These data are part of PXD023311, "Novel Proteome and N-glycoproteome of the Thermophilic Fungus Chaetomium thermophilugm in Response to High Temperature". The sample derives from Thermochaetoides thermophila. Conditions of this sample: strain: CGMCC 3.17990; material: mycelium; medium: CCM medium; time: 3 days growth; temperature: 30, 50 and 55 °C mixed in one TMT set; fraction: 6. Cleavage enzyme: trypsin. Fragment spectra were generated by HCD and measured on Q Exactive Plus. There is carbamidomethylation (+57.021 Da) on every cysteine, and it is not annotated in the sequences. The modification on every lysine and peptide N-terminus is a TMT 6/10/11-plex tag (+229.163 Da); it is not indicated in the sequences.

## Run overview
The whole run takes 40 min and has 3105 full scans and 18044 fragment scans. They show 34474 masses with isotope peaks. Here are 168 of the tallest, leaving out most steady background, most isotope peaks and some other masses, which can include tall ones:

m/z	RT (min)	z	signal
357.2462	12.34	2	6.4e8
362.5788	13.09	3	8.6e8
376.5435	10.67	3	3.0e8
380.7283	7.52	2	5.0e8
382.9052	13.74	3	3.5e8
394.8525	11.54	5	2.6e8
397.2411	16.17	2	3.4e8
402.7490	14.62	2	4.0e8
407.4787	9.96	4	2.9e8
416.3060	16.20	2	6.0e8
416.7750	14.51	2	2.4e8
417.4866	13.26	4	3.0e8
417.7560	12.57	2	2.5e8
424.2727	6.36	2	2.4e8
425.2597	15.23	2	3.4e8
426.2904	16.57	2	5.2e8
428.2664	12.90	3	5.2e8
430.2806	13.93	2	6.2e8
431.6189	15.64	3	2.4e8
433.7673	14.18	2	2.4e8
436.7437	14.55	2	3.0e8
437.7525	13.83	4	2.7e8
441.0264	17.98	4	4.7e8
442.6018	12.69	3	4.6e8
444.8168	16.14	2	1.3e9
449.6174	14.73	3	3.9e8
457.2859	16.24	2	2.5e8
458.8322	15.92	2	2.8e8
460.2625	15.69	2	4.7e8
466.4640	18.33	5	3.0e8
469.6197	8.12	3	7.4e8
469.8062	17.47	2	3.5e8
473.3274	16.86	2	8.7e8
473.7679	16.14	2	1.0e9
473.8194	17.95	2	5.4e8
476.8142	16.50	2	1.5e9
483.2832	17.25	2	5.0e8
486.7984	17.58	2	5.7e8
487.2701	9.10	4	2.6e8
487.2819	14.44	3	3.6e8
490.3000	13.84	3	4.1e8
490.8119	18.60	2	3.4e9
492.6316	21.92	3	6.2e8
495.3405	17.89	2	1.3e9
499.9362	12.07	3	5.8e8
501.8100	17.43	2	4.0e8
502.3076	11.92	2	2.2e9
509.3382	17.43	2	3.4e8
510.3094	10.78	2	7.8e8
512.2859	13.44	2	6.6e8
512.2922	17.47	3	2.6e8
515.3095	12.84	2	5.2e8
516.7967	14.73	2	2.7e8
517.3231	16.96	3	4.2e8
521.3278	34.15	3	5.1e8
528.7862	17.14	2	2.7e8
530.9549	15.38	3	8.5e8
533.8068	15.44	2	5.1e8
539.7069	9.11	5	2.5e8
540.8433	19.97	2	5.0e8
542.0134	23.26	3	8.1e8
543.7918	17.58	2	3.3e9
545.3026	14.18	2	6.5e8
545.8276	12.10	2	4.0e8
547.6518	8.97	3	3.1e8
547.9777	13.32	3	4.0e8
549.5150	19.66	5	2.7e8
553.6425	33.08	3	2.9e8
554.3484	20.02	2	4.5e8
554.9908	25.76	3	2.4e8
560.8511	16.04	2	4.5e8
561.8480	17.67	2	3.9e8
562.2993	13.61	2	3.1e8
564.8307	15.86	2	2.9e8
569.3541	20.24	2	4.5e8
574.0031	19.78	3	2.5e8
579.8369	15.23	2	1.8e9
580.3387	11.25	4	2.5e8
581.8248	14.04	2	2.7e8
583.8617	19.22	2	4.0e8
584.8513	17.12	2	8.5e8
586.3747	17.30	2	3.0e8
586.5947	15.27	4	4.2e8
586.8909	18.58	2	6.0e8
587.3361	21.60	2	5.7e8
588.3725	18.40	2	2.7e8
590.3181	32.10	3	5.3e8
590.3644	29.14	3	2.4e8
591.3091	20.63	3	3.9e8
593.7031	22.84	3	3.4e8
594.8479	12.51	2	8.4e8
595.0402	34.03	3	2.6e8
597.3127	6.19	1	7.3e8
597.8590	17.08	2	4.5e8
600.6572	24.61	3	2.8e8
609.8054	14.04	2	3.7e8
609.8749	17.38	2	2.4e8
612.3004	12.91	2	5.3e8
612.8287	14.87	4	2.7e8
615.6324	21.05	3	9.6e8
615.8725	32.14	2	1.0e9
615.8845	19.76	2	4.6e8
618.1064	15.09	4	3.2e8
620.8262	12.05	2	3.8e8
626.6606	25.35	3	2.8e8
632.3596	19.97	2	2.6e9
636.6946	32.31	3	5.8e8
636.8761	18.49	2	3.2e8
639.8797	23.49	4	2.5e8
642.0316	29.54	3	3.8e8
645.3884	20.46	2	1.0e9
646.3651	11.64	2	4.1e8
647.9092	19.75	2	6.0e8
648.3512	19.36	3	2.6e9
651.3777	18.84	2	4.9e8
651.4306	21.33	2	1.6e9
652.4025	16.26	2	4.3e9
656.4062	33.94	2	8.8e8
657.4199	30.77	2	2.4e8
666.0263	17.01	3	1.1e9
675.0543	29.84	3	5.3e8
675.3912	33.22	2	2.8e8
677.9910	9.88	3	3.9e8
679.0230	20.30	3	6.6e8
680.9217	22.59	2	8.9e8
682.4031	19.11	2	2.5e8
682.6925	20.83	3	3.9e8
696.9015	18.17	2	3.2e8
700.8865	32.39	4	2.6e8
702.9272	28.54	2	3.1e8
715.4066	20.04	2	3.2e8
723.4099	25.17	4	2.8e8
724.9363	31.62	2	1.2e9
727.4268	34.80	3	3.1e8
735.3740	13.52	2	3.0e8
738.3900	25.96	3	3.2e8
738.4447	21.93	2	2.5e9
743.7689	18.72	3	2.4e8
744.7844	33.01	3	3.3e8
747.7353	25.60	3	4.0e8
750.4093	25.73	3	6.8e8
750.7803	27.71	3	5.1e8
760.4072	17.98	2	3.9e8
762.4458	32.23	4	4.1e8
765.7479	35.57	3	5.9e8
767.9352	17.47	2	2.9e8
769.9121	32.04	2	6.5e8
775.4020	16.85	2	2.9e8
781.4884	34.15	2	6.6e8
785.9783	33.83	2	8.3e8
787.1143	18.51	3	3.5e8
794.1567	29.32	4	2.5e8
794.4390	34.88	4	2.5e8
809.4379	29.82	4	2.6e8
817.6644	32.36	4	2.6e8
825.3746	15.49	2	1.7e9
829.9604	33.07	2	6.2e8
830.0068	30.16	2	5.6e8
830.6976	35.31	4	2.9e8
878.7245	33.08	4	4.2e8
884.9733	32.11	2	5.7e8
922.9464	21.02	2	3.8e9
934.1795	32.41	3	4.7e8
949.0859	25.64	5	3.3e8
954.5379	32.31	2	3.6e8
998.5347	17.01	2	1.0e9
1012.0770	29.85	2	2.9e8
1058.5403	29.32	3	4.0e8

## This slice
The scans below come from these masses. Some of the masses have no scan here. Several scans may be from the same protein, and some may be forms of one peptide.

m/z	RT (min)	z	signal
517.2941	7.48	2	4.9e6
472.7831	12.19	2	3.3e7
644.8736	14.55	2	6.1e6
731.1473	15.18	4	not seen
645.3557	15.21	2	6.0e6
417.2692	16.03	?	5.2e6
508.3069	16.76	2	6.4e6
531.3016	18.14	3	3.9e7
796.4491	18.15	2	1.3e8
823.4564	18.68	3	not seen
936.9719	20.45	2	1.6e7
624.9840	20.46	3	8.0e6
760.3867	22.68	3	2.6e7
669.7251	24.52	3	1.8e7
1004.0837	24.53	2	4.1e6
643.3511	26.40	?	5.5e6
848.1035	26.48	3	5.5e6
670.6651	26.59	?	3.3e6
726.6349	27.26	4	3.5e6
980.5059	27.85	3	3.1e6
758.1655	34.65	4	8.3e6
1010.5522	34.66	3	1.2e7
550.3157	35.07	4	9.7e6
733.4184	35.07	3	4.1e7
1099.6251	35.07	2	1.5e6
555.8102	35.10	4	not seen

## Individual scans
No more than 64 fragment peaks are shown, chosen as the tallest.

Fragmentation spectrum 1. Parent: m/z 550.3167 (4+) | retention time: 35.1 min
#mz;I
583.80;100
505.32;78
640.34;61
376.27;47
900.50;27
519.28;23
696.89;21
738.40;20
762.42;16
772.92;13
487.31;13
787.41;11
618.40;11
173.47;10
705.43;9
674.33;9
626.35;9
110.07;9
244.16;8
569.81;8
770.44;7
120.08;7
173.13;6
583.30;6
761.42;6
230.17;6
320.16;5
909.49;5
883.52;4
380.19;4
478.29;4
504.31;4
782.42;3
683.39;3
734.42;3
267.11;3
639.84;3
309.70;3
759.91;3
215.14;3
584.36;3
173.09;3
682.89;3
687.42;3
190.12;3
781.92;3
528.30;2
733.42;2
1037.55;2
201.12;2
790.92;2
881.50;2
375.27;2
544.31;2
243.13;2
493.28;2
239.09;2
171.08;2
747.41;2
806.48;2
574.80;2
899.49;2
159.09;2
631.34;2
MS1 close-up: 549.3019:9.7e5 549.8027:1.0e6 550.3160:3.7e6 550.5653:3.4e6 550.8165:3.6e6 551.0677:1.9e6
Fragment matches:
| m/z | ion |
|---|---|
| 110.07 | imm H |
| 173.13 | int. SL-CO |
| 201.12 | int. SL |
| 215.14 | int. IT |
| 230.17 | intact tag |
| 243.13 | int. EI |
| 244.16 | y2-H2O^2 |
| 267.11 | int. HE |
| 309.70 | y3^2 |
| 376.27 | y1 |
| 380.19 | int. LHE |
| 487.31 | y2-H2O |
| 493.28 | int. LLHE |
| 505.32 | y2 |
| 519.28 | b7^2 |
| 574.80 | b8-H2O^2 |
| 583.80 | b8^2 |
| 618.40 | y3 |
| 631.34 | b9-H2O^2 |
| 640.34 | b9^2 |
| 674.33 | b4 |
| 687.42 | y4-H2O |
| 696.89 | b10^2 |
| 705.43 | y4 |
| 733.42 | prec^3 |
| 738.40 | b11-H2O^2 |
| 747.41 | b11^2 |
| 781.92 | b12-H2O^2 |
| 782.42 | b12-H2O^2 13C |
| 787.41 | b5 |
| 790.92 | b12^2 |
| 806.48 | y5 |
| 900.50 | b6 |
| 1037.55 | b7 |
Assignment: NNTDLLHEIITSLEK
How sure: 0.99

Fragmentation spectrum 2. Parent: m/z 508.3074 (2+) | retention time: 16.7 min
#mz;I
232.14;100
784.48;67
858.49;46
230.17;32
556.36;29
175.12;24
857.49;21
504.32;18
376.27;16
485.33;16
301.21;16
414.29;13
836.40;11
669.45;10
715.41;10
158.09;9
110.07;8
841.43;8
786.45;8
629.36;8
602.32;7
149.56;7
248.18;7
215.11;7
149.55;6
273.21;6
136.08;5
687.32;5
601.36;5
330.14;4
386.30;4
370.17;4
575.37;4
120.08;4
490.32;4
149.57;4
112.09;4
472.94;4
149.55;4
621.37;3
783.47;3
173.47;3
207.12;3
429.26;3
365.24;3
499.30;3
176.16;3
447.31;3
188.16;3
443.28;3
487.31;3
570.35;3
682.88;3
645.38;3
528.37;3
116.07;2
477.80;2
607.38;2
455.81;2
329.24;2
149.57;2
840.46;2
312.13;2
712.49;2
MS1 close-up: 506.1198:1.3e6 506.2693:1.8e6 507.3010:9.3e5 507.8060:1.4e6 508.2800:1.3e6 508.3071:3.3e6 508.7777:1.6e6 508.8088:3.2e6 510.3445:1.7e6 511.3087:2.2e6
Fragment matches:
| m/z | ion |
|---|---|
| 112.09 | imm R-NH3 |
| 158.09 | y1-NH3 |
| 175.12 | y1 |
| 215.11 | y2-NH3 |
| 230.17 | intact tag |
| 232.14 | y2 |
| 273.21 | a1 |
| 301.21 | b1 |
| 330.14 | y3-NH3 |
| 386.30 | a2 |
| 414.29 | b2 |
| 485.33 | b3 |
| 499.30 | prec-H2O^2 |
| 528.37 | a4 |
| 556.36 | b4 |
| 602.32 | y6 |
| 669.45 | b5 |
| 715.41 | y7 |
| 784.48 | b6 |
Assignment: AIAALDGR
How sure: 0.99

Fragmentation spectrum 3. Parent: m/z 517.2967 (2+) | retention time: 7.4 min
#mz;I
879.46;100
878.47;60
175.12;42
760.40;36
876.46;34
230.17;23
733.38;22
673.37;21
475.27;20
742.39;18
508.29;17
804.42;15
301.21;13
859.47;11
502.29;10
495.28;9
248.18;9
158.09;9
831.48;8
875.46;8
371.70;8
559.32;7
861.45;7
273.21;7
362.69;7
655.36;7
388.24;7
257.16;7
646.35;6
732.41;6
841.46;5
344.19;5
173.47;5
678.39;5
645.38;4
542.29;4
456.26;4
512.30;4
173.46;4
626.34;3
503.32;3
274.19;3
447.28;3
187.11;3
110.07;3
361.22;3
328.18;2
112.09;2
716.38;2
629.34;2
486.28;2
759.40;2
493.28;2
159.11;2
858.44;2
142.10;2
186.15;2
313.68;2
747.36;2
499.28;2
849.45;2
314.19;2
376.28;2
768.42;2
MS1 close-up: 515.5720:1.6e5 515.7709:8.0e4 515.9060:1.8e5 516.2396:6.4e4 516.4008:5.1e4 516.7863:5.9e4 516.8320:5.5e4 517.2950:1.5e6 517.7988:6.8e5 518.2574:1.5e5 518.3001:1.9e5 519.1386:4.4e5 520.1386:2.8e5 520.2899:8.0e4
Fragment matches:
| m/z | ion |
|---|---|
| 112.09 | imm R-NH3 |
| 158.09 | y1-NH3 |
| 159.11 | int. SV-CO |
| 175.12 | y1 |
| 187.11 | int. SV |
| 230.17 | intact tag |
| 257.16 | y2-NH3 |
| 273.21 | a1 |
| 274.19 | y2 |
| 301.21 | b1 |
| 344.19 | y3-NH3 |
| 361.22 | y3 |
| 388.24 | b2 |
| 447.28 | a3 |
| 475.27 | b3 |
| 508.29 | prec-H2O^2 |
| 542.29 | y5-NH3 |
| 559.32 | y5 |
| 645.38 | a5 |
| 646.35 | y6 |
| 655.36 | b5-H2O |
| 673.37 | b5 |
| 732.41 | a6 |
| 733.38 | y7 |
| 742.39 | b6-H2O |
| 760.40 | b6 |
| 831.48 | a7 |
| 841.46 | b7-H2O |
| 859.47 | b7 |
Assignment: ASSPTSVR
How sure: 0.99
Apparently also in the isolation window: APNNAAQAQPPSR (3+, m/z 517.61): y4 456.26, b3 512.30, b4 626.34, b6 768.42

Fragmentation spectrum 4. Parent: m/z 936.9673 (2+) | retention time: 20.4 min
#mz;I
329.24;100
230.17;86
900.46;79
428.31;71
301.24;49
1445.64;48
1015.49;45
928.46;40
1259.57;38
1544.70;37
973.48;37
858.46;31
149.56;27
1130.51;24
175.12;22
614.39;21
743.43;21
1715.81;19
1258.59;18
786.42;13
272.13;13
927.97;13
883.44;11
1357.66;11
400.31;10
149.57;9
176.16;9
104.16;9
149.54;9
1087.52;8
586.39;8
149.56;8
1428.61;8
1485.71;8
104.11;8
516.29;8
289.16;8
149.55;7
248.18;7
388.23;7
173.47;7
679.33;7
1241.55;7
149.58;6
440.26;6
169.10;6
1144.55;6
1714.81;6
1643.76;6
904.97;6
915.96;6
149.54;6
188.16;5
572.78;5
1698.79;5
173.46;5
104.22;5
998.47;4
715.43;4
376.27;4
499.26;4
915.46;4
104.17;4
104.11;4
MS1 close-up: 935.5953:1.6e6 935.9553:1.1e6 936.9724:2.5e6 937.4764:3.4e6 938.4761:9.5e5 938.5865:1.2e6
Fragment matches:
| m/z | ion |
|---|---|
| 175.12 | y1 |
| 230.17 | intact tag |
| 272.13 | y2-NH3 |
| 289.16 | y2 |
| 301.24 | a1 |
| 329.24 | b1 |
| 388.23 | y3 |
| 400.31 | a2 |
| 428.31 | b2 |
| 499.26 | y4-NH3 |
| 516.29 | y4 |
| 586.39 | a3 |
| 614.39 | b3 |
| 715.43 | a4 |
| 743.43 | b4 |
| 786.42 | y7 |
| 858.46 | b5 |
| 883.44 | y8-NH3 |
| 900.46 | y8 |
| 927.97 | prec-H2O^2 |
| 928.46 | prec-NH3^2 |
| 973.48 | b6 |
| 998.47 | y9-NH3 |
| 1015.49 | y9 |
| 1087.52 | b7 |
| 1130.51 | y10 |
| 1144.55 | b8 |
| 1258.59 | b9 |
| 1259.57 | y11 |
| 1357.66 | b10 |
| 1428.61 | y12-NH3 |
| 1445.64 | y12 |
| 1485.71 | b11 |
| 1544.70 | y13 |
Assignment: VVWEDDNGNVQVNR
How sure: 0.99

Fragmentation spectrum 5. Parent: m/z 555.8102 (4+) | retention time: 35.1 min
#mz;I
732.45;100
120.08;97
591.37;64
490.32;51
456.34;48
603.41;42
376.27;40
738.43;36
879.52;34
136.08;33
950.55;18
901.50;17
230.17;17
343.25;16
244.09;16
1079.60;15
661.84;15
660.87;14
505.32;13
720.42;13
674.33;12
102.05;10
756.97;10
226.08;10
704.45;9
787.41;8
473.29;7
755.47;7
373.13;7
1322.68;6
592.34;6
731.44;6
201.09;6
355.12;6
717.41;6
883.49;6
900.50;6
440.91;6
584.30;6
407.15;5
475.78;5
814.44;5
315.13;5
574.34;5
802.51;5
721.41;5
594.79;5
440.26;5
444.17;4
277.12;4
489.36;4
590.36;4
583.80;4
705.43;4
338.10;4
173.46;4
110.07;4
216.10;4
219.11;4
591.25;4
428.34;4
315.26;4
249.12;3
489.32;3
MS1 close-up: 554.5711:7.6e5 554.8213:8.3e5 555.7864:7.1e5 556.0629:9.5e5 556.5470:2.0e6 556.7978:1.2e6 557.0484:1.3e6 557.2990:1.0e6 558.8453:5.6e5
Fragment matches:
| m/z | ion |
|---|---|
| 102.05 | imm E |
| 110.07 | imm H |
| 230.17 | intact tag |
| 376.27 | y1 |
| 440.91 | y9^3 |
| 505.32 | y2 |
| 592.34 | y8^2 |
| 594.79 | b8^2 |
| 660.87 | y9^2 |
| 674.33 | b4 |
| 705.43 | y4 |
| 717.41 | y10^2 |
| 787.41 | b5 |
| 900.50 | b6 |
Assignment: NNTDLLHEIITSLEK with a sodium ion in place of a proton (+21.982 Da); the site is not settled
How sure: 0.40

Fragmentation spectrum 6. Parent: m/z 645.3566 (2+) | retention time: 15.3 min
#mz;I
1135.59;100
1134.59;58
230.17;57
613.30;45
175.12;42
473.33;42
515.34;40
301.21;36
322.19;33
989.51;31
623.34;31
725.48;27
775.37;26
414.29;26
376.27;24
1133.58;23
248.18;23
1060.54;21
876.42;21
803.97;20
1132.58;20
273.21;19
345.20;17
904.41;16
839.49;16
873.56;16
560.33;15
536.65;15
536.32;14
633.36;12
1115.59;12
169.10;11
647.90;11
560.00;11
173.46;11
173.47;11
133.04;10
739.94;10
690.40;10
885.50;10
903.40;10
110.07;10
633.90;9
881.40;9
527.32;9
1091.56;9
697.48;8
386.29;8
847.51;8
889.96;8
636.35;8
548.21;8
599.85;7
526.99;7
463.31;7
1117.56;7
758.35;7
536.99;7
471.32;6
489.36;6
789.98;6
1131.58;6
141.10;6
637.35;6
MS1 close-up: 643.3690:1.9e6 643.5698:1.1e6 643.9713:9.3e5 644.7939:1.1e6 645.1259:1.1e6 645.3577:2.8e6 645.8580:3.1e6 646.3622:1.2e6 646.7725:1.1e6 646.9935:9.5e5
Fragment matches:
| m/z | ion |
|---|---|
| 133.04 | imm C(cam) |
| 175.12 | y1 |
| 230.17 | intact tag |
| 273.21 | a1 |
| 301.21 | b1 |
| 386.29 | a2 |
| 414.29 | b2 |
| 515.34 | b3 |
| 548.21 | y4-NH3 |
| 636.35 | prec-H2O^2 |
| 697.48 | a5 |
| 725.48 | b5 |
| 758.35 | y6-NH3 |
| 775.37 | y6 |
| 876.42 | y7 |
| 885.50 | b6 |
| 989.51 | y8 |
| 1115.59 | b8 |
Assignment: AITPICTER
How sure: 0.99

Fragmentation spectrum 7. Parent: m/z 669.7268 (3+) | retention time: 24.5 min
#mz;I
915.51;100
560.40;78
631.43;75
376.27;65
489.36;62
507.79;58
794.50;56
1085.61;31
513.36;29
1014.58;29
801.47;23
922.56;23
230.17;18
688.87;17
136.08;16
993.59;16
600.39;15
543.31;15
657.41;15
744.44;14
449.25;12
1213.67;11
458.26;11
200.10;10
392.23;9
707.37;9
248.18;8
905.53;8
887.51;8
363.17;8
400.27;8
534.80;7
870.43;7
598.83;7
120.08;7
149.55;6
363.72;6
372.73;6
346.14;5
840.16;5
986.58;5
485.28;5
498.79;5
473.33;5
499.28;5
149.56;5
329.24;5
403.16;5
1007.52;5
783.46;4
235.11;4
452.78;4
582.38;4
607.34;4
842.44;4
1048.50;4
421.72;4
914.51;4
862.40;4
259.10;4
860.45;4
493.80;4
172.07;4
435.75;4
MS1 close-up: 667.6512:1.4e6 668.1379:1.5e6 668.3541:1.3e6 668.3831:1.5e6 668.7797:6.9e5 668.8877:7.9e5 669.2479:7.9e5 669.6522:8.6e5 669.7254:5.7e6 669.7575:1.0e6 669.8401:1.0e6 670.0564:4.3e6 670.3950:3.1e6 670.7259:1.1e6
Fragment matches:
| m/z | ion |
|---|---|
| 136.08 | imm Y |
| 172.07 | int. GN |
| 200.10 | int. AQ |
| 230.17 | intact tag |
| 235.11 | int. YA |
| 259.10 | int. SGN |
| 329.24 | b1 |
| 363.17 | int. AQY |
| 376.27 | y1 |
| 400.27 | b2 |
| 489.36 | y2 |
| 513.36 | b3 |
| 560.40 | y3 |
| 582.38 | b4-H2O |
| 600.39 | b4 |
| 631.43 | y4 |
| 657.41 | b5 |
| 744.44 | b6 |
| 783.46 | b7-H2O |
| 794.50 | y5 |
| 801.47 | b7 |
| 887.51 | a8 |
| 905.53 | y6-NH3 |
| 915.51 | b8 |
| 922.56 | y6 |
| 986.58 | a9 |
| 993.59 | y7 |
| 1014.58 | b9 |
| 1085.61 | b10 |
| 1213.67 | b11 |
Assignment: VAISGSGNVAQYAALK
How sure: 0.99

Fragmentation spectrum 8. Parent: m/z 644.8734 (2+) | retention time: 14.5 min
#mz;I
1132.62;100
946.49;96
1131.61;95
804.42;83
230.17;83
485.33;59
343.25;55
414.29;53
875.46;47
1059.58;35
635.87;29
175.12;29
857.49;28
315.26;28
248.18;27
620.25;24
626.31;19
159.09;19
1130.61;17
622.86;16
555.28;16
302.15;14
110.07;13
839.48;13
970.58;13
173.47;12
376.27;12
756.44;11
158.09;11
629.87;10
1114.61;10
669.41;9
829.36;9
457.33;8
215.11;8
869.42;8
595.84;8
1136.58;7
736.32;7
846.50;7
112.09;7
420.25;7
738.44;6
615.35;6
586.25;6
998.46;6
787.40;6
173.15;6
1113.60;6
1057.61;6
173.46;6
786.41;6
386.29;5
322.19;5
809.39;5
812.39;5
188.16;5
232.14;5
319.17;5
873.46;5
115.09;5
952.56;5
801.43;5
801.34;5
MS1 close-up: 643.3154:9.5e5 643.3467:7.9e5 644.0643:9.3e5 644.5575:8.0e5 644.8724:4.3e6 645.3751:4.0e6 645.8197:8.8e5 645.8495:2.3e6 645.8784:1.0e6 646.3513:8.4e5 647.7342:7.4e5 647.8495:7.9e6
Fragment matches:
| m/z | ion |
|---|---|
| 112.09 | imm R-NH3 |
| 158.09 | y1-NH3 |
| 175.12 | y1 |
| 215.11 | y2-NH3 |
| 230.17 | intact tag |
| 232.14 | y2 |
| 302.15 | y3-NH3 |
| 315.26 | a1 |
| 319.17 | y3 |
| 343.25 | b1 |
| 386.29 | a2 |
| 414.29 | b2 |
| 457.33 | a3 |
| 485.33 | b3 |
| 635.87 | prec-H2O^2 |
| 669.41 | b5 |
| 738.44 | b6-H2O |
| 756.44 | b6 |
| 786.41 | y8-H2O |
| 787.40 | y8-NH3 |
| 804.42 | y8 |
| 839.48 | b7-H2O |
| 857.49 | b7 |
| 875.46 | y9 |
| 946.49 | y10 |
| 952.56 | b8-H2O |
| 970.58 | b8 |
| 1057.61 | b9 |
Assignment: LAAPSSTISGR
How sure: 0.99

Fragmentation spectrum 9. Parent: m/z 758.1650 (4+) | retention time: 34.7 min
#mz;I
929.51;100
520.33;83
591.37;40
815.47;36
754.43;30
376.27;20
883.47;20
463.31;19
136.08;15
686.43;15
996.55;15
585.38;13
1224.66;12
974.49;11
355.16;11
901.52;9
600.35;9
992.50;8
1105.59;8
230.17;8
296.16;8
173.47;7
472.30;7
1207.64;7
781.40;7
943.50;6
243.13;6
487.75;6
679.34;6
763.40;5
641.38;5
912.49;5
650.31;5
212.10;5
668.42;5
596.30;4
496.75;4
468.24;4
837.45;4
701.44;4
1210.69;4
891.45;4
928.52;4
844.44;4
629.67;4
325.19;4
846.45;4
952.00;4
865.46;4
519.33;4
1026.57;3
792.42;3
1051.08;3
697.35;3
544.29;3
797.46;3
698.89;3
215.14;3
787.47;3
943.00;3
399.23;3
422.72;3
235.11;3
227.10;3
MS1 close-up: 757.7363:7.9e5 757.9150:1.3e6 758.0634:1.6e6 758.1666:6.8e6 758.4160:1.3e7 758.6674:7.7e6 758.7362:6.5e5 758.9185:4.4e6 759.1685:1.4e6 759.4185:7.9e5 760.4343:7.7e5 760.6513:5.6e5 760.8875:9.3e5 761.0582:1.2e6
Fragment matches:
| m/z | ion |
|---|---|
| 136.08 | imm Y |
| 212.10 | int. NP |
| 215.14 | int. IT |
| 227.10 | int. PE |
| 230.17 | intact tag |
| 235.11 | int. YA |
| 243.13 | int. EI |
| 296.16 | int. PPT |
| 355.16 | int. PEQ |
| 376.27 | y1 |
| 463.31 | y2 |
| 468.24 | int. PEQL |
| 472.30 | b2 |
| 520.33 | y3 |
| 585.38 | b3 |
| 591.37 | y4 |
| 596.30 | int. PEQLQ |
| 650.31 | int. PPTPEQ |
| 668.42 | b4-H2O |
| 686.43 | b4 |
| 697.35 | int. PEQLQT |
| 754.43 | y5 |
| 787.47 | a5 |
| 797.46 | b5-H2O |
| 815.47 | b5 |
| 846.45 | y13-NH3^2 |
| 865.46 | y6-H2O |
| 883.47 | y6 |
| 901.52 | a6 |
| 912.49 | b6-NH3 |
| 929.51 | b6 |
| 996.55 | y7 |
| 1026.57 | b7 |
| 1051.08 | y17^2 |
| 1207.64 | b9-NH3 |
| 1210.69 | y9 |
| 1224.66 | b9 |
Assignment: LEITENPPTPEQLQTILEYAGSK
How sure: 0.99

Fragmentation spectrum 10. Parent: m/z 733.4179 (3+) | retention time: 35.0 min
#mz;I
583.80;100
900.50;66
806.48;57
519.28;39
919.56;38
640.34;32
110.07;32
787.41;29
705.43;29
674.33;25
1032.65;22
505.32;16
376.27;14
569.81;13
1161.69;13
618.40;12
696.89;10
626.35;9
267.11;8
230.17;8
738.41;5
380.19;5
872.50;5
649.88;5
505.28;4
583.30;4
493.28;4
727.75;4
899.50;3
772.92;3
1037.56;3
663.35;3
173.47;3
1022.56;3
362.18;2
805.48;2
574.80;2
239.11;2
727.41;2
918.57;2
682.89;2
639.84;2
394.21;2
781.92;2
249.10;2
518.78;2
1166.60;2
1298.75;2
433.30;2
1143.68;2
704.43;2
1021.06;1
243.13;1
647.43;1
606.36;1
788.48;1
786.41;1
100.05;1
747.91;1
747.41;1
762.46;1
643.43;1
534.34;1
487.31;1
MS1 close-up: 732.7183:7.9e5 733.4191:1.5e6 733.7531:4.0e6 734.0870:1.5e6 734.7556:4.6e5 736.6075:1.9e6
The same neutral mass as scan 1, at another charge and at about the same time. Recurring here: that scan's b9^2, b10^2, b11^2, y1, y2, y3, y4 and y5.
Fragment matches:
| m/z | ion |
|---|---|
| 110.07 | imm H |
| 230.17 | intact tag |
| 239.11 | int. HE-CO |
| 243.13 | int. EI |
| 249.10 | int. HE-H2O |
| 267.11 | int. HE |
| 362.18 | int. LHE-H2O |
| 376.27 | y1 |
| 380.19 | int. LHE |
| 487.31 | y2-H2O |
| 493.28 | int. LLHE |
| 505.32 | y2 |
| 519.28 | b7^2 |
| 574.80 | b8-H2O^2 |
| 583.80 | b8^2 |
| 618.40 | y3 |
| 640.34 | b9^2 |
| 649.88 | y9^2 |
| 674.33 | b4 |
| 696.89 | b10^2 |
| 705.43 | y4 |
| 727.41 | prec-H2O^3 |
| 727.75 | prec-NH3^3 |
| 738.41 | b11-H2O^2 |
| 747.41 | b11^2 |
| 747.91 | b11^2 13C |
| 781.92 | b12-H2O^2 |
| 787.41 | b5 |
| 788.48 | y5-H2O |
| 806.48 | y5 |
| 872.50 | a6 |
| 900.50 | b6 |
| 919.56 | y6 |
| 1032.65 | y7 |
| 1037.56 | b7 |
| 1143.68 | y8-H2O |
| 1161.69 | y8 |
| 1166.60 | b8 |
| 1298.75 | y9 |
Assignment: NNTDLLHEIITSLEK
How sure: 0.99

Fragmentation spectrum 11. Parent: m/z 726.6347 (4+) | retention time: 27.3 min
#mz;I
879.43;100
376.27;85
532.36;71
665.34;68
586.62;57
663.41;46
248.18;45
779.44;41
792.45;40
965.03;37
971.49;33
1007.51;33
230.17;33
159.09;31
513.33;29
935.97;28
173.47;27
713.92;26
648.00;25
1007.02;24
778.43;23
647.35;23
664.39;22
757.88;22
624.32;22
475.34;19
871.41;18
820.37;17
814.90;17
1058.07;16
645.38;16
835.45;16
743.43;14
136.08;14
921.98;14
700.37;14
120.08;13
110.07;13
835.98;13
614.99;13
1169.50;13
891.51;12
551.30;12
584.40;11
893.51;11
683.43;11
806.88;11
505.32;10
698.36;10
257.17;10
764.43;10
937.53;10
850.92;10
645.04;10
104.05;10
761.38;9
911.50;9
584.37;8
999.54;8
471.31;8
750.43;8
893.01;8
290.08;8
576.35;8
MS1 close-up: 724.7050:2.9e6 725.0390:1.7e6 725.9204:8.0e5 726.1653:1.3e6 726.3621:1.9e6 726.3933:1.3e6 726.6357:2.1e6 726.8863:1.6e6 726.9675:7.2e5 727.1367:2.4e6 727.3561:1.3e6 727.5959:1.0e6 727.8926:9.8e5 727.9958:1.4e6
Fragment matches:
| m/z | ion |
|---|---|
| 104.05 | imm M |
| 110.07 | imm H |
| 159.09 | imm W |
| 230.17 | intact tag |
| 376.27 | y1 |
| 471.31 | b3 |
| 475.34 | y2 |
| 532.36 | y3 |
| 584.40 | b4 |
| 586.62 | b15^3 |
| 624.32 | b16^3 |
| 648.00 | b17^3 |
| 663.41 | y4 |
| 700.37 | b12^2 |
| 757.88 | b13^2 |
| 792.45 | y5 |
| 850.92 | b14^2 |
| 879.43 | b15^2 |
| 891.51 | y6 |
| 935.97 | b16^2 |
| 971.49 | b17^2 |
| 1007.02 | b18^2 |
| 1007.51 | b18^2 13C |
Assignment: AGLIPGSHNHGEDWGLAAVEMGVK
How sure: 0.99
Apparently also in the isolation window: ESDQMYADVFSTAEK (3+, m/z 727.02): y2 505.32, y3 576.35, y5 764.43, b5 820.37, y6 911.50, b8 1169.50

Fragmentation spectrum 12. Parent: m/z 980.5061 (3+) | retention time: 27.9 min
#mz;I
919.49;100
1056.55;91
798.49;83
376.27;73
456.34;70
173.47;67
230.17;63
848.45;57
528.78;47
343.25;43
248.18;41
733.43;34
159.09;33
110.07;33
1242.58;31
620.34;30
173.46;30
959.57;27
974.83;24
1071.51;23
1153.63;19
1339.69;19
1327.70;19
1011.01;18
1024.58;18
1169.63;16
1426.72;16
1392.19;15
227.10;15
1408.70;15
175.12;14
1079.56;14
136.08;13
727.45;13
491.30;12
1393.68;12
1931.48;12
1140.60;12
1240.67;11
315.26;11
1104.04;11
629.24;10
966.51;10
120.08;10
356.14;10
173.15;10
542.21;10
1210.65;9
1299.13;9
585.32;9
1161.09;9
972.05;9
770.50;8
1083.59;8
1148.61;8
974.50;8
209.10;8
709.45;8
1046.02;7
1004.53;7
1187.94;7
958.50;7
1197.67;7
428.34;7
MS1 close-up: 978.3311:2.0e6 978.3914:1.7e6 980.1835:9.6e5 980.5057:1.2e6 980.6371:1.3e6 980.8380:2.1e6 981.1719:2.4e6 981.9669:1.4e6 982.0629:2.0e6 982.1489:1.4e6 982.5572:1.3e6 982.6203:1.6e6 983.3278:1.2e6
Fragment matches:
| m/z | ion |
|---|---|
| 110.07 | imm H |
| 159.09 | imm W |
| 209.10 | int. HA |
| 227.10 | int. PE |
| 230.17 | intact tag |
| 315.26 | a1 |
| 343.25 | b1 |
| 356.14 | int. PEE |
| 376.27 | y1 |
| 428.34 | a2 |
| 456.34 | b2 |
| 491.30 | y2 |
| 528.78 | y7^2 |
| 542.21 | int. PEEGE |
| 585.32 | y8^2 |
| 620.34 | y3 |
| 629.24 | int. PEEGES |
| 727.45 | b5 |
| 733.43 | y4 |
| 798.49 | b6 |
| 848.45 | y5 |
| 919.49 | y6 |
| 974.50 | prec-H2O^3 |
| 974.83 | prec-NH3^3 |
| 1011.01 | b17^2 |
| 1024.58 | b8 |
| 1056.55 | y7 |
| 1071.51 | y17^2 |
| 1104.04 | b19^2 |
| 1153.63 | b9 |
| 1169.63 | y8 |
| 1210.65 | b10 |
| 1240.67 | y9 |
| 1242.58 | y21^2 |
| 1299.13 | y22^2 |
| 1327.70 | y10 |
| 1339.69 | b11 |
| 1408.70 | b12-H2O |
| 1426.72 | b12 |
Assignment: LLPSSAPEEGESWSAIHADIEDK
How sure: 0.99

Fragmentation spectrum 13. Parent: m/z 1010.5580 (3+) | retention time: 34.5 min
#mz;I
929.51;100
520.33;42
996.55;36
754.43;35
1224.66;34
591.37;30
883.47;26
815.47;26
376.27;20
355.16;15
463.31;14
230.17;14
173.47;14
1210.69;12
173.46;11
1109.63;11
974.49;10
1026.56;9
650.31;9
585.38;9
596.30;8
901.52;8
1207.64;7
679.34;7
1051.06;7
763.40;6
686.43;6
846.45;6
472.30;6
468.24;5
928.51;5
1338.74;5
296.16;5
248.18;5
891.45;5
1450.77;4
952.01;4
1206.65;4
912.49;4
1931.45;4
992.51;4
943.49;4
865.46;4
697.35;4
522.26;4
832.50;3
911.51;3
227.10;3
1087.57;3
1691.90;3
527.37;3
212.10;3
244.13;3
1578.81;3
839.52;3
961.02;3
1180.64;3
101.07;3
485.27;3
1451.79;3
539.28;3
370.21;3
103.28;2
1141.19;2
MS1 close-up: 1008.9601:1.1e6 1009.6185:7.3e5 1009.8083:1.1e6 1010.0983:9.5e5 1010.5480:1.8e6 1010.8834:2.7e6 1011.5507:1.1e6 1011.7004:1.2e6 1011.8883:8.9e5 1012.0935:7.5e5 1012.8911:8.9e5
The same neutral mass as scan 9, in a different charge state and at about the same time. The peaks in common include scan 9's y2, y3, y4, y5, y6, y7, y9 and y17^2.
Fragment matches:
| m/z | ion |
|---|---|
| 101.07 | imm Q |
| 212.10 | int. NP |
| 227.10 | int. PE |
| 230.17 | intact tag |
| 296.16 | int. PPT |
| 355.16 | int. PEQ |
| 370.21 | int. QLQ |
| 376.27 | y1 |
| 463.31 | y2 |
| 468.24 | int. PEQL |
| 472.30 | b2 |
| 520.33 | y3 |
| 522.26 | int. PPTPE |
| 585.38 | b3 |
| 591.37 | y4 |
| 596.30 | int. PEQLQ |
| 650.31 | int. PPTPEQ |
| 686.43 | b4 |
| 697.35 | int. PEQLQT |
| 754.43 | y5 |
| 815.47 | b5 |
| 846.45 | y13-NH3^2 |
| 865.46 | y6-H2O |
| 883.47 | y6 |
| 901.52 | a6 |
| 911.51 | b6-H2O |
| 929.51 | b6 |
| 996.55 | y7 |
| 1026.56 | b7 |
| 1051.06 | y17^2 |
| 1109.63 | y8 |
| 1206.65 | b9-H2O |
| 1207.64 | b9-NH3 |
| 1210.69 | y9 |
| 1224.66 | b9 |
| 1338.74 | y10 |
| 1450.77 | b11 |
| 1578.81 | b12 |
| 1691.90 | b13 |
Assignment: LEITENPPTPEQLQTILEYAGSK
How sure: 0.90

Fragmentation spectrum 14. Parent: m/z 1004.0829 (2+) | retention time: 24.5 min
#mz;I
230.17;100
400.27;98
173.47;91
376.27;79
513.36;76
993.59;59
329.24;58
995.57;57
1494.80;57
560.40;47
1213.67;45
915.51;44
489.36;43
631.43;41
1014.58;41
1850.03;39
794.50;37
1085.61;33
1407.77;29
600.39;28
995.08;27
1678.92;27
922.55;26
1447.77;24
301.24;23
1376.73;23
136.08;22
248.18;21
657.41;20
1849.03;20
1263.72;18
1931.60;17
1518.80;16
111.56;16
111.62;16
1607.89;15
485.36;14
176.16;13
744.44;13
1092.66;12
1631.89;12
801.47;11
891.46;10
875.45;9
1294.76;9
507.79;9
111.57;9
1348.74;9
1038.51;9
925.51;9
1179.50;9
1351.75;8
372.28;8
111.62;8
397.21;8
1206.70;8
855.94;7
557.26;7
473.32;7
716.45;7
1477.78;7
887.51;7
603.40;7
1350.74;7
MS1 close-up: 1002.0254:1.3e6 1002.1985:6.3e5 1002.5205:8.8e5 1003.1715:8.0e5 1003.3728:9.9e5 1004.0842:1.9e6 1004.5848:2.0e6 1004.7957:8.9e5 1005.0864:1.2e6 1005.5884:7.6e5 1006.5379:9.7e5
Same neutral mass as scan 7, at another charge and at about the same time. The peaks in common include scan 7's b11, y1, y2, y3, y4, y5, y6 and y7.
Fragment matches:
| m/z | ion |
|---|---|
| 136.08 | imm Y |
| 230.17 | intact tag |
| 301.24 | a1 |
| 329.24 | b1 |
| 372.28 | a2 |
| 376.27 | y1 |
| 400.27 | b2 |
| 485.36 | a3 |
| 489.36 | y2 |
| 513.36 | b3 |
| 560.40 | y3 |
| 600.39 | b4 |
| 631.43 | y4 |
| 657.41 | b5 |
| 716.45 | a6 |
| 744.44 | b6 |
| 794.50 | y5 |
| 801.47 | b7 |
| 887.51 | a8 |
| 915.51 | b8 |
| 922.55 | y6 |
| 993.59 | y7 |
| 995.08 | prec-H2O^2 |
| 995.57 | prec-NH3^2 |
| 1014.58 | b9 |
| 1085.61 | b10 |
| 1092.66 | y8 |
| 1206.70 | y9 |
| 1213.67 | b11 |
| 1263.72 | y10 |
| 1348.74 | a12 |
| 1350.74 | y11 |
| 1351.75 | y11 13C |
| 1376.73 | b12 |
| 1407.77 | y12 |
| 1447.77 | b13 |
| 1477.78 | y13-NH3 |
| 1494.80 | y13 |
| 1518.80 | b14 |
| 1607.89 | y14 |
| 1631.89 | b15 |
| 1678.92 | y15 |
Assignment: VAISGSGNVAQYAALK
How sure: 0.99

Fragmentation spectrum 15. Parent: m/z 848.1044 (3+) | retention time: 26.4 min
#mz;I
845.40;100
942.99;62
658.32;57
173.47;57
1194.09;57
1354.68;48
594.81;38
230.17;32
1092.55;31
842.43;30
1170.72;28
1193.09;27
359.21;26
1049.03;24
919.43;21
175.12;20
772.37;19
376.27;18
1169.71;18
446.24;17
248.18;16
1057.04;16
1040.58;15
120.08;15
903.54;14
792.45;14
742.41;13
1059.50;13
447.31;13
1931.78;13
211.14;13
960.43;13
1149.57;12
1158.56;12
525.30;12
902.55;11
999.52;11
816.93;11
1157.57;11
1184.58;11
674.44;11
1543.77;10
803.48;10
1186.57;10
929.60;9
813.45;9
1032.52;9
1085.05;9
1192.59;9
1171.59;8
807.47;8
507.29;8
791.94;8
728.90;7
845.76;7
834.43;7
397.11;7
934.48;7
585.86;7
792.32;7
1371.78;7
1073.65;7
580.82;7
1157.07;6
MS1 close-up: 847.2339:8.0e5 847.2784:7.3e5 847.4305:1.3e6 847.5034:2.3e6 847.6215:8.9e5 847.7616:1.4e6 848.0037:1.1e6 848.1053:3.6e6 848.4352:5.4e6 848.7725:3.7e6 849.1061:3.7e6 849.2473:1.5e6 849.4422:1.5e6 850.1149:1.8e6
Fragment matches:
| m/z | ion |
|---|---|
| 120.08 | imm F |
| 175.12 | y1 |
| 230.17 | intact tag |
| 359.21 | b1 |
| 446.24 | b2 |
| 594.81 | b8^2 |
| 658.32 | b4 |
| 742.41 | b11^2 |
| 772.37 | b5 |
| 791.94 | b12^2 |
| 792.45 | b12^2 13C |
| 842.43 | prec-NH3^3 |
| 845.40 | y7 |
| 919.43 | b6 |
| 934.48 | y16-NH3^2 |
| 942.99 | y16^2 |
| 960.43 | y8 |
| 999.52 | b15^2 |
| 1032.52 | b7 |
| 1049.03 | y18^2 |
| 1059.50 | y9 |
| 1085.05 | b17^2 |
| 1092.55 | y19^2 |
| 1158.56 | y10 |
| 1171.59 | b8-NH3 |
| 1354.68 | y12 |
Assignment: ESPDNFIRPVVVDWNNGQAR
How sure: 0.99

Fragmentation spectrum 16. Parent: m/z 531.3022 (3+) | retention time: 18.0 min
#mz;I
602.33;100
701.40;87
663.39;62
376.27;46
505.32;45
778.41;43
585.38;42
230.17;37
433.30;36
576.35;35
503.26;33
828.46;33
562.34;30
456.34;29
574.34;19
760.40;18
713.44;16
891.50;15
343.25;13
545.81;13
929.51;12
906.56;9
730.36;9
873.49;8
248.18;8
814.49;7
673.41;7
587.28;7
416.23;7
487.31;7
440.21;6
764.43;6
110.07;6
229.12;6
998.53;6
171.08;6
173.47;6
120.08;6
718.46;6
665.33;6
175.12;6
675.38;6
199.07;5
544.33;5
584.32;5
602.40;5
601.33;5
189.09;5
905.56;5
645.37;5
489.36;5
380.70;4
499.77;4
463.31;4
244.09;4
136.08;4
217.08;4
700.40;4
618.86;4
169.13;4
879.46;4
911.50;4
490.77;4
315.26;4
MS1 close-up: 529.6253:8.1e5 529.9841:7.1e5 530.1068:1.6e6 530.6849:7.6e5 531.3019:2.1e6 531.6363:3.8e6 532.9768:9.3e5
Fragment matches:
| m/z | ion |
|---|---|
| 230.17 | intact tag |
| 315.26 | a1 |
| 343.25 | b1 |
| 376.27 | y1 |
| 456.34 | b2 |
| 487.31 | y2-H2O |
| 505.32 | y2 |
| 576.35 | y3 |
| 585.38 | b3 |
| 645.37 | y4-H2O |
| 663.39 | y4 |
| 713.44 | b4 |
| 764.43 | y5 |
| 828.46 | b5 |
| 879.46 | y6 |
| 911.50 | b6-H2O |
| 929.51 | b6 |
| 998.53 | b7-H2O |
Assignment: LLEQDTSAEK
How sure: 0.99

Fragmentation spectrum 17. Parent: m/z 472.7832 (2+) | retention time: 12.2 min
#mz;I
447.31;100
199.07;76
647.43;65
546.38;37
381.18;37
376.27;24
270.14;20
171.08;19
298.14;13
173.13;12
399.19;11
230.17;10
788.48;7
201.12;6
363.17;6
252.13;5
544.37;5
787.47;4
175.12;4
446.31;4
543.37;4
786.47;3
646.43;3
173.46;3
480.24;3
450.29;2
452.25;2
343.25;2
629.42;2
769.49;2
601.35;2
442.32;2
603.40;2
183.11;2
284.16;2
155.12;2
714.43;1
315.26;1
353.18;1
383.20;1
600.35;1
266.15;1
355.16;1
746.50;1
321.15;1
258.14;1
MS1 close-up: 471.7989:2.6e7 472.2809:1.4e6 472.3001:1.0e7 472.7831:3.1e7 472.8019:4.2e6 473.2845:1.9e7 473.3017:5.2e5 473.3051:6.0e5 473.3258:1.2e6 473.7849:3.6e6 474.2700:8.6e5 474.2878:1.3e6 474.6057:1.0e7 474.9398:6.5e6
Fragment matches: none made
Assignment: unassigned

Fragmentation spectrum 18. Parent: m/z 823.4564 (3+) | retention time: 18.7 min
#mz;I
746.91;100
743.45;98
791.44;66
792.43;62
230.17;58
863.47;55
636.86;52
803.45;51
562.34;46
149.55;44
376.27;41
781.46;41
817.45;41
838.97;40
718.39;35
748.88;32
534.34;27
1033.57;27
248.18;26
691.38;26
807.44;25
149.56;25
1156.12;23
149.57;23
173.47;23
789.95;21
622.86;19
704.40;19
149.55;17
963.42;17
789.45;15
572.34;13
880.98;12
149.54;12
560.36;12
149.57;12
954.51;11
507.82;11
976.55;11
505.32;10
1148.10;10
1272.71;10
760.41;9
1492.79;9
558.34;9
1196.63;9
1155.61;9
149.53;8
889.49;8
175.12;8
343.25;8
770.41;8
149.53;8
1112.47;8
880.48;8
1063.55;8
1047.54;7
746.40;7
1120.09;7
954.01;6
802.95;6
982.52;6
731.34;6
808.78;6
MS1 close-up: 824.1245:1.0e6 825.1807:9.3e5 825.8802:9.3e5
Fragment matches:
| m/z | ion |
|---|---|
| 230.17 | intact tag |
| 343.25 | b1 |
| 376.27 | y1 |
| 505.32 | y2 |
| 507.82 | b5^2 |
| 562.34 | y3 |
| 572.34 | b6^2 |
| 636.86 | b7^2 |
| 691.38 | y4 |
| 718.39 | b8^2 |
| 746.91 | b9^2 |
| 792.43 | y5 |
| 803.45 | b10^2 |
| 817.45 | prec-H2O^3 |
| 838.97 | b11^2 |
| 863.47 | y6 |
| 880.48 | b12-H2O^2 |
| 880.98 | b12-NH3^2 |
| 889.49 | b12^2 |
| 954.01 | b13^2 |
| 954.51 | b13^2 13C |
| 976.55 | y7 |
| 982.52 | b14^2 |
| 1033.57 | y8 |
| 1063.55 | y15^2 |
| 1196.63 | y9 |
| 1272.71 | b7 |
| 1492.79 | b9 |
Assignment: IKQGEEEYGLATEGEK
How sure: 0.99

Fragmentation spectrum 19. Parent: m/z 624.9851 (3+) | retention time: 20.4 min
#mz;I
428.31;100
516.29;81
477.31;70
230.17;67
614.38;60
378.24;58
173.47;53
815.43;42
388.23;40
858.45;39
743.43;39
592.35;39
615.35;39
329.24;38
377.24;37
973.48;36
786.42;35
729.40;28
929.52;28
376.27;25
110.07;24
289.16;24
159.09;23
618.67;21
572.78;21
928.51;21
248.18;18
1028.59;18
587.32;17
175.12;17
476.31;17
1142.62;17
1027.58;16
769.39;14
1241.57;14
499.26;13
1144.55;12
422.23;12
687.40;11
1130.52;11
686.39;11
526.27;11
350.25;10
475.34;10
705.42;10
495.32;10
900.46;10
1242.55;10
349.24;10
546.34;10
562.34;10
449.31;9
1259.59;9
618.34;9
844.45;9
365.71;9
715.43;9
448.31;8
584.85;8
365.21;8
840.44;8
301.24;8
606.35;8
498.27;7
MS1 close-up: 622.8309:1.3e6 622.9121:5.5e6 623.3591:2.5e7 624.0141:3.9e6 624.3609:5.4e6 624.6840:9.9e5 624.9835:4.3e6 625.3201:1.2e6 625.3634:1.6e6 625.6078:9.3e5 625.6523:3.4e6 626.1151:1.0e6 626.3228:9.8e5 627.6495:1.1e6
Same neutral mass as scan 4, at another charge and at about the same time. The peaks in common include that scan's b8, y1, y2, y3, y4, y7, y8 and y10.
Fragment matches:
| m/z | ion |
|---|---|
| 159.09 | imm W |
| 175.12 | y1 |
| 230.17 | intact tag |
| 289.16 | y2 |
| 301.24 | a1 |
| 329.24 | b1 |
| 388.23 | y3 |
| 428.31 | b2 |
| 498.27 | y4-H2O |
| 499.26 | y4-NH3 |
| 516.29 | y4 |
| 614.38 | b3 |
| 615.35 | y5 |
| 715.43 | a4 |
| 729.40 | y6 |
| 743.43 | b4 |
| 769.39 | y7-NH3 |
| 786.42 | y7 |
| 840.44 | b5-H2O |
| 858.45 | b5 |
| 900.46 | y8 |
| 973.48 | b6 |
| 1130.52 | y10 |
| 1144.55 | b8 |
Assignment: VVWEDDNGNVQVNR
How sure: 0.99

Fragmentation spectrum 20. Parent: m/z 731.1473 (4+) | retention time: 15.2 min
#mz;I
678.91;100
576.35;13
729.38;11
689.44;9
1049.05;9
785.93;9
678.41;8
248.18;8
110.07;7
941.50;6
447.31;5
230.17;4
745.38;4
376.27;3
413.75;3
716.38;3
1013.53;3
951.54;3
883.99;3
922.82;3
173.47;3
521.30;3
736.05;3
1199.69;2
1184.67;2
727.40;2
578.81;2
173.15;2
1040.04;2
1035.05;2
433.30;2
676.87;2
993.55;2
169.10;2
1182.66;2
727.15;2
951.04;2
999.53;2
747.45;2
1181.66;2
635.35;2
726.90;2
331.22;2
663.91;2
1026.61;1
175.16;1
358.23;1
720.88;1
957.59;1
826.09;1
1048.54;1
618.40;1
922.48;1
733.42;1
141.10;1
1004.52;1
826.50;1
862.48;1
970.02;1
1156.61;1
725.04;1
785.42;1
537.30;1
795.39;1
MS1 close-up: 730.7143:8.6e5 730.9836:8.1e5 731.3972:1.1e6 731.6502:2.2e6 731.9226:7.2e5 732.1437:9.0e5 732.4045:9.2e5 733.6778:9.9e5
Fragment matches:
| m/z | ion |
|---|---|
| 110.07 | imm H |
| 230.17 | intact tag |
| 358.23 | b1 |
| 376.27 | y1 |
| 413.75 | y5^2 |
| 447.31 | y2 |
| 521.30 | y8^2 |
| 576.35 | y3 |
| 689.44 | y4 |
| 720.88 | b9-NH3^2 |
| 726.90 | prec-NH3^4 |
| 727.15 | prec-NH3^4 13C |
| 727.40 | b5 |
| 729.38 | b9^2 |
| 785.93 | b10^2 |
| 826.50 | y5 |
| 883.99 | b12^2 |
| 1004.52 | b15-NH3^2 |
| 1040.04 | b16-NH3^2 |
Assignment: QGPSQEKEDIPVNGSAHIEAK
How sure: 0.90

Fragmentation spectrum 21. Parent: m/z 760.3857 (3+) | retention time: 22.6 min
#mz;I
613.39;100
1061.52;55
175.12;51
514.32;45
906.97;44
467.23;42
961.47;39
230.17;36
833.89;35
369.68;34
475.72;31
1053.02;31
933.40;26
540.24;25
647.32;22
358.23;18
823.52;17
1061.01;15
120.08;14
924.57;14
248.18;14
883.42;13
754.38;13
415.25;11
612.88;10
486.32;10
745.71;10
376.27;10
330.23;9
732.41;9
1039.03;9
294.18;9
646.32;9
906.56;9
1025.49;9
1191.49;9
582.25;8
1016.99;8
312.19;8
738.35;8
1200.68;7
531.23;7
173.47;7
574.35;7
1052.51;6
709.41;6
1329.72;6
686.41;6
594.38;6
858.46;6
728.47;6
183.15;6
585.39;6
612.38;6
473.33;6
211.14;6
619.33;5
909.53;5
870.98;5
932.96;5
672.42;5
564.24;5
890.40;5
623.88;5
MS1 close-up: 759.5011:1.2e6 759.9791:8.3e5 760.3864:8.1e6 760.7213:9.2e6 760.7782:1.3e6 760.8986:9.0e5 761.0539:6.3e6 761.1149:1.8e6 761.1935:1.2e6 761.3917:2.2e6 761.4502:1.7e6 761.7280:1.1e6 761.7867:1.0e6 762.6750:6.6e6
Fragment matches:
| m/z | ion |
|---|---|
| 120.08 | imm F |
| 175.12 | y1 |
| 183.15 | int. PL-CO |
| 211.14 | int. PL |
| 230.17 | intact tag |
| 294.18 | int. PLT-H2O |
| 312.19 | int. PLT |
| 330.23 | a1 |
| 358.23 | b1 |
| 369.68 | y5^2 |
| 415.25 | b2 |
| 467.23 | y3 |
| 475.72 | y7^2 |
| 486.32 | a3 |
| 514.32 | b3 |
| 531.23 | y8-H2O^2 |
| 540.24 | y8^2 |
| 564.24 | y4-H2O |
| 582.25 | y4 |
| 585.39 | a4 |
| 613.39 | b4 |
| 738.35 | y5 |
| 754.38 | prec-H2O^3 |
| 823.52 | b6 |
| 833.89 | y13^2 |
| 883.42 | y14^2 |
| 906.56 | b7-H2O |
| 906.97 | b14^2 |
| 924.57 | b7 |
| 932.96 | y15^2 |
| 933.40 | y7-NH3 |
| 961.47 | y16^2 |
| 1053.02 | b16^2 |
| 1191.49 | y9-NH3 |
| 1200.68 | b9 |
| 1329.72 | b10 |
Assignment: QGVVPLTFEEPDRDYER
How sure: 0.99

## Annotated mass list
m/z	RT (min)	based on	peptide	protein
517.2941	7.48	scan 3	ASSPTSVR	Thioredoxin-like protein (G0S1Q4)
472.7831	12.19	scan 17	unassigned	-
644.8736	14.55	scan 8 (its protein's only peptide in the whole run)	LAAPSSTISGR	GRIP domain-containing protein (G0S0U9) (rests on one peptide)
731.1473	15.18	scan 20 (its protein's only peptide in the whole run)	QGPSQEKEDIPVNGSAHIEAK	CDP diacylglycerol-inositol 3-phosphatidyltransferase-like protein (G0RYJ2) (rests on one peptide)
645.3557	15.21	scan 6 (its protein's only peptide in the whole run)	AITPICTER	von willebrand factor (VWF) type A domain-containing protein (G0RYK3) (rests on one peptide)
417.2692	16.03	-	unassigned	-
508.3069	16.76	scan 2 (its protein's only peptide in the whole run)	AIAALDGR	RRM domain-containing protein (G0S6C1) (rests on one peptide)
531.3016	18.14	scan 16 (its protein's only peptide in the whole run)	LLEQDTSAEK	Proteasome subunit alpha type (G0SEK9) (rests on one peptide)
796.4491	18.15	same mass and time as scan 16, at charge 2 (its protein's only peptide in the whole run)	LLEQDTSAEK	Proteasome subunit alpha type (G0SEK9) (rests on one peptide)
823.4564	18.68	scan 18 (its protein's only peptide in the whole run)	IKQGEEEYGLATEGEK	Glycosyltransferase family 28 N-terminal domain-containing protein (G0SDY0) (rests on one peptide)
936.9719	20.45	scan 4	VVWEDDNGNVQVNR	Glutamate dehydrogenase (G0S7F6)
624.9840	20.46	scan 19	VVWEDDNGNVQVNR	Glutamate dehydrogenase (G0S7F6)
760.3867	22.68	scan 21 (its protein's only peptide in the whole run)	QGVVPLTFEEPDRDYER	Aconitate hydratase, mitochondrial (G0SE79) (rests on one peptide)
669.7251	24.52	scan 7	VAISGSGNVAQYAALK	Glutamate dehydrogenase (G0S7F6)
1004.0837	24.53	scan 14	VAISGSGNVAQYAALK	Glutamate dehydrogenase (G0S7F6)
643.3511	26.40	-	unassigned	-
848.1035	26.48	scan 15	ESPDNFIRPVVVDWNNGQAR	Thioredoxin-like protein (G0S1Q4)
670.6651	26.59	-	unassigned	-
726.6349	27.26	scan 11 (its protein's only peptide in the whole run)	AGLIPGSHNHGEDWGLAAVEMGVK	6,7-dimethyl-8-ribityllumazine synthase (G0S0J2) (rests on one peptide)
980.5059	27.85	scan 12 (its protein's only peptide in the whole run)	LLPSSAPEEGESWSAIHADIEDK	Aromatic-L-amino-acid decarboxylase-like protein (G0S5G0) (rests on one peptide)
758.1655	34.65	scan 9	LEITENPPTPEQLQTILEYAGSK	Thioredoxin-like protein (G0S1Q4)
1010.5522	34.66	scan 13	LEITENPPTPEQLQTILEYAGSK	Thioredoxin-like protein (G0S1Q4)
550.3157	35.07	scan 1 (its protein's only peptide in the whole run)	NNTDLLHEIITSLEK	Putative ankyrin repeat protein (G0S1V9) (rests on one peptide)
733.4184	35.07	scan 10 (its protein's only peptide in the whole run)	NNTDLLHEIITSLEK	Putative ankyrin repeat protein (G0S1V9) (rests on one peptide)
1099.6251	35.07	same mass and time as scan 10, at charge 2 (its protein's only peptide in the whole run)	NNTDLLHEIITSLEK	Putative ankyrin repeat protein (G0S1V9) (rests on one peptide)
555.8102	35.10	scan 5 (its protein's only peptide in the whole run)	NNTDLLHEIITSLEK, carrying a sodium ion in place of a proton (+21.982 Da) at an undetermined site (only a guess)	Putative ankyrin repeat protein (G0S1V9), if the peptide is right (rests on one peptide)

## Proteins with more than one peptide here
- Scans 3, 9, 13 and 15: 3 peptides of Thioredoxin-like protein (CTHT_0014430, G0S1Q4, Chaetomium thermophilum). These scans cover residues 17-24, 52-74 and 95-114 of its 131 residues.
- Scans 4, 7, 14 and 19: 2 peptides of Glutamate dehydrogenase (CTHT_0027970, G0S7F6, Chaetomium thermophilum). These scans cover residues 51-64 and 222-237 of its 451 residues.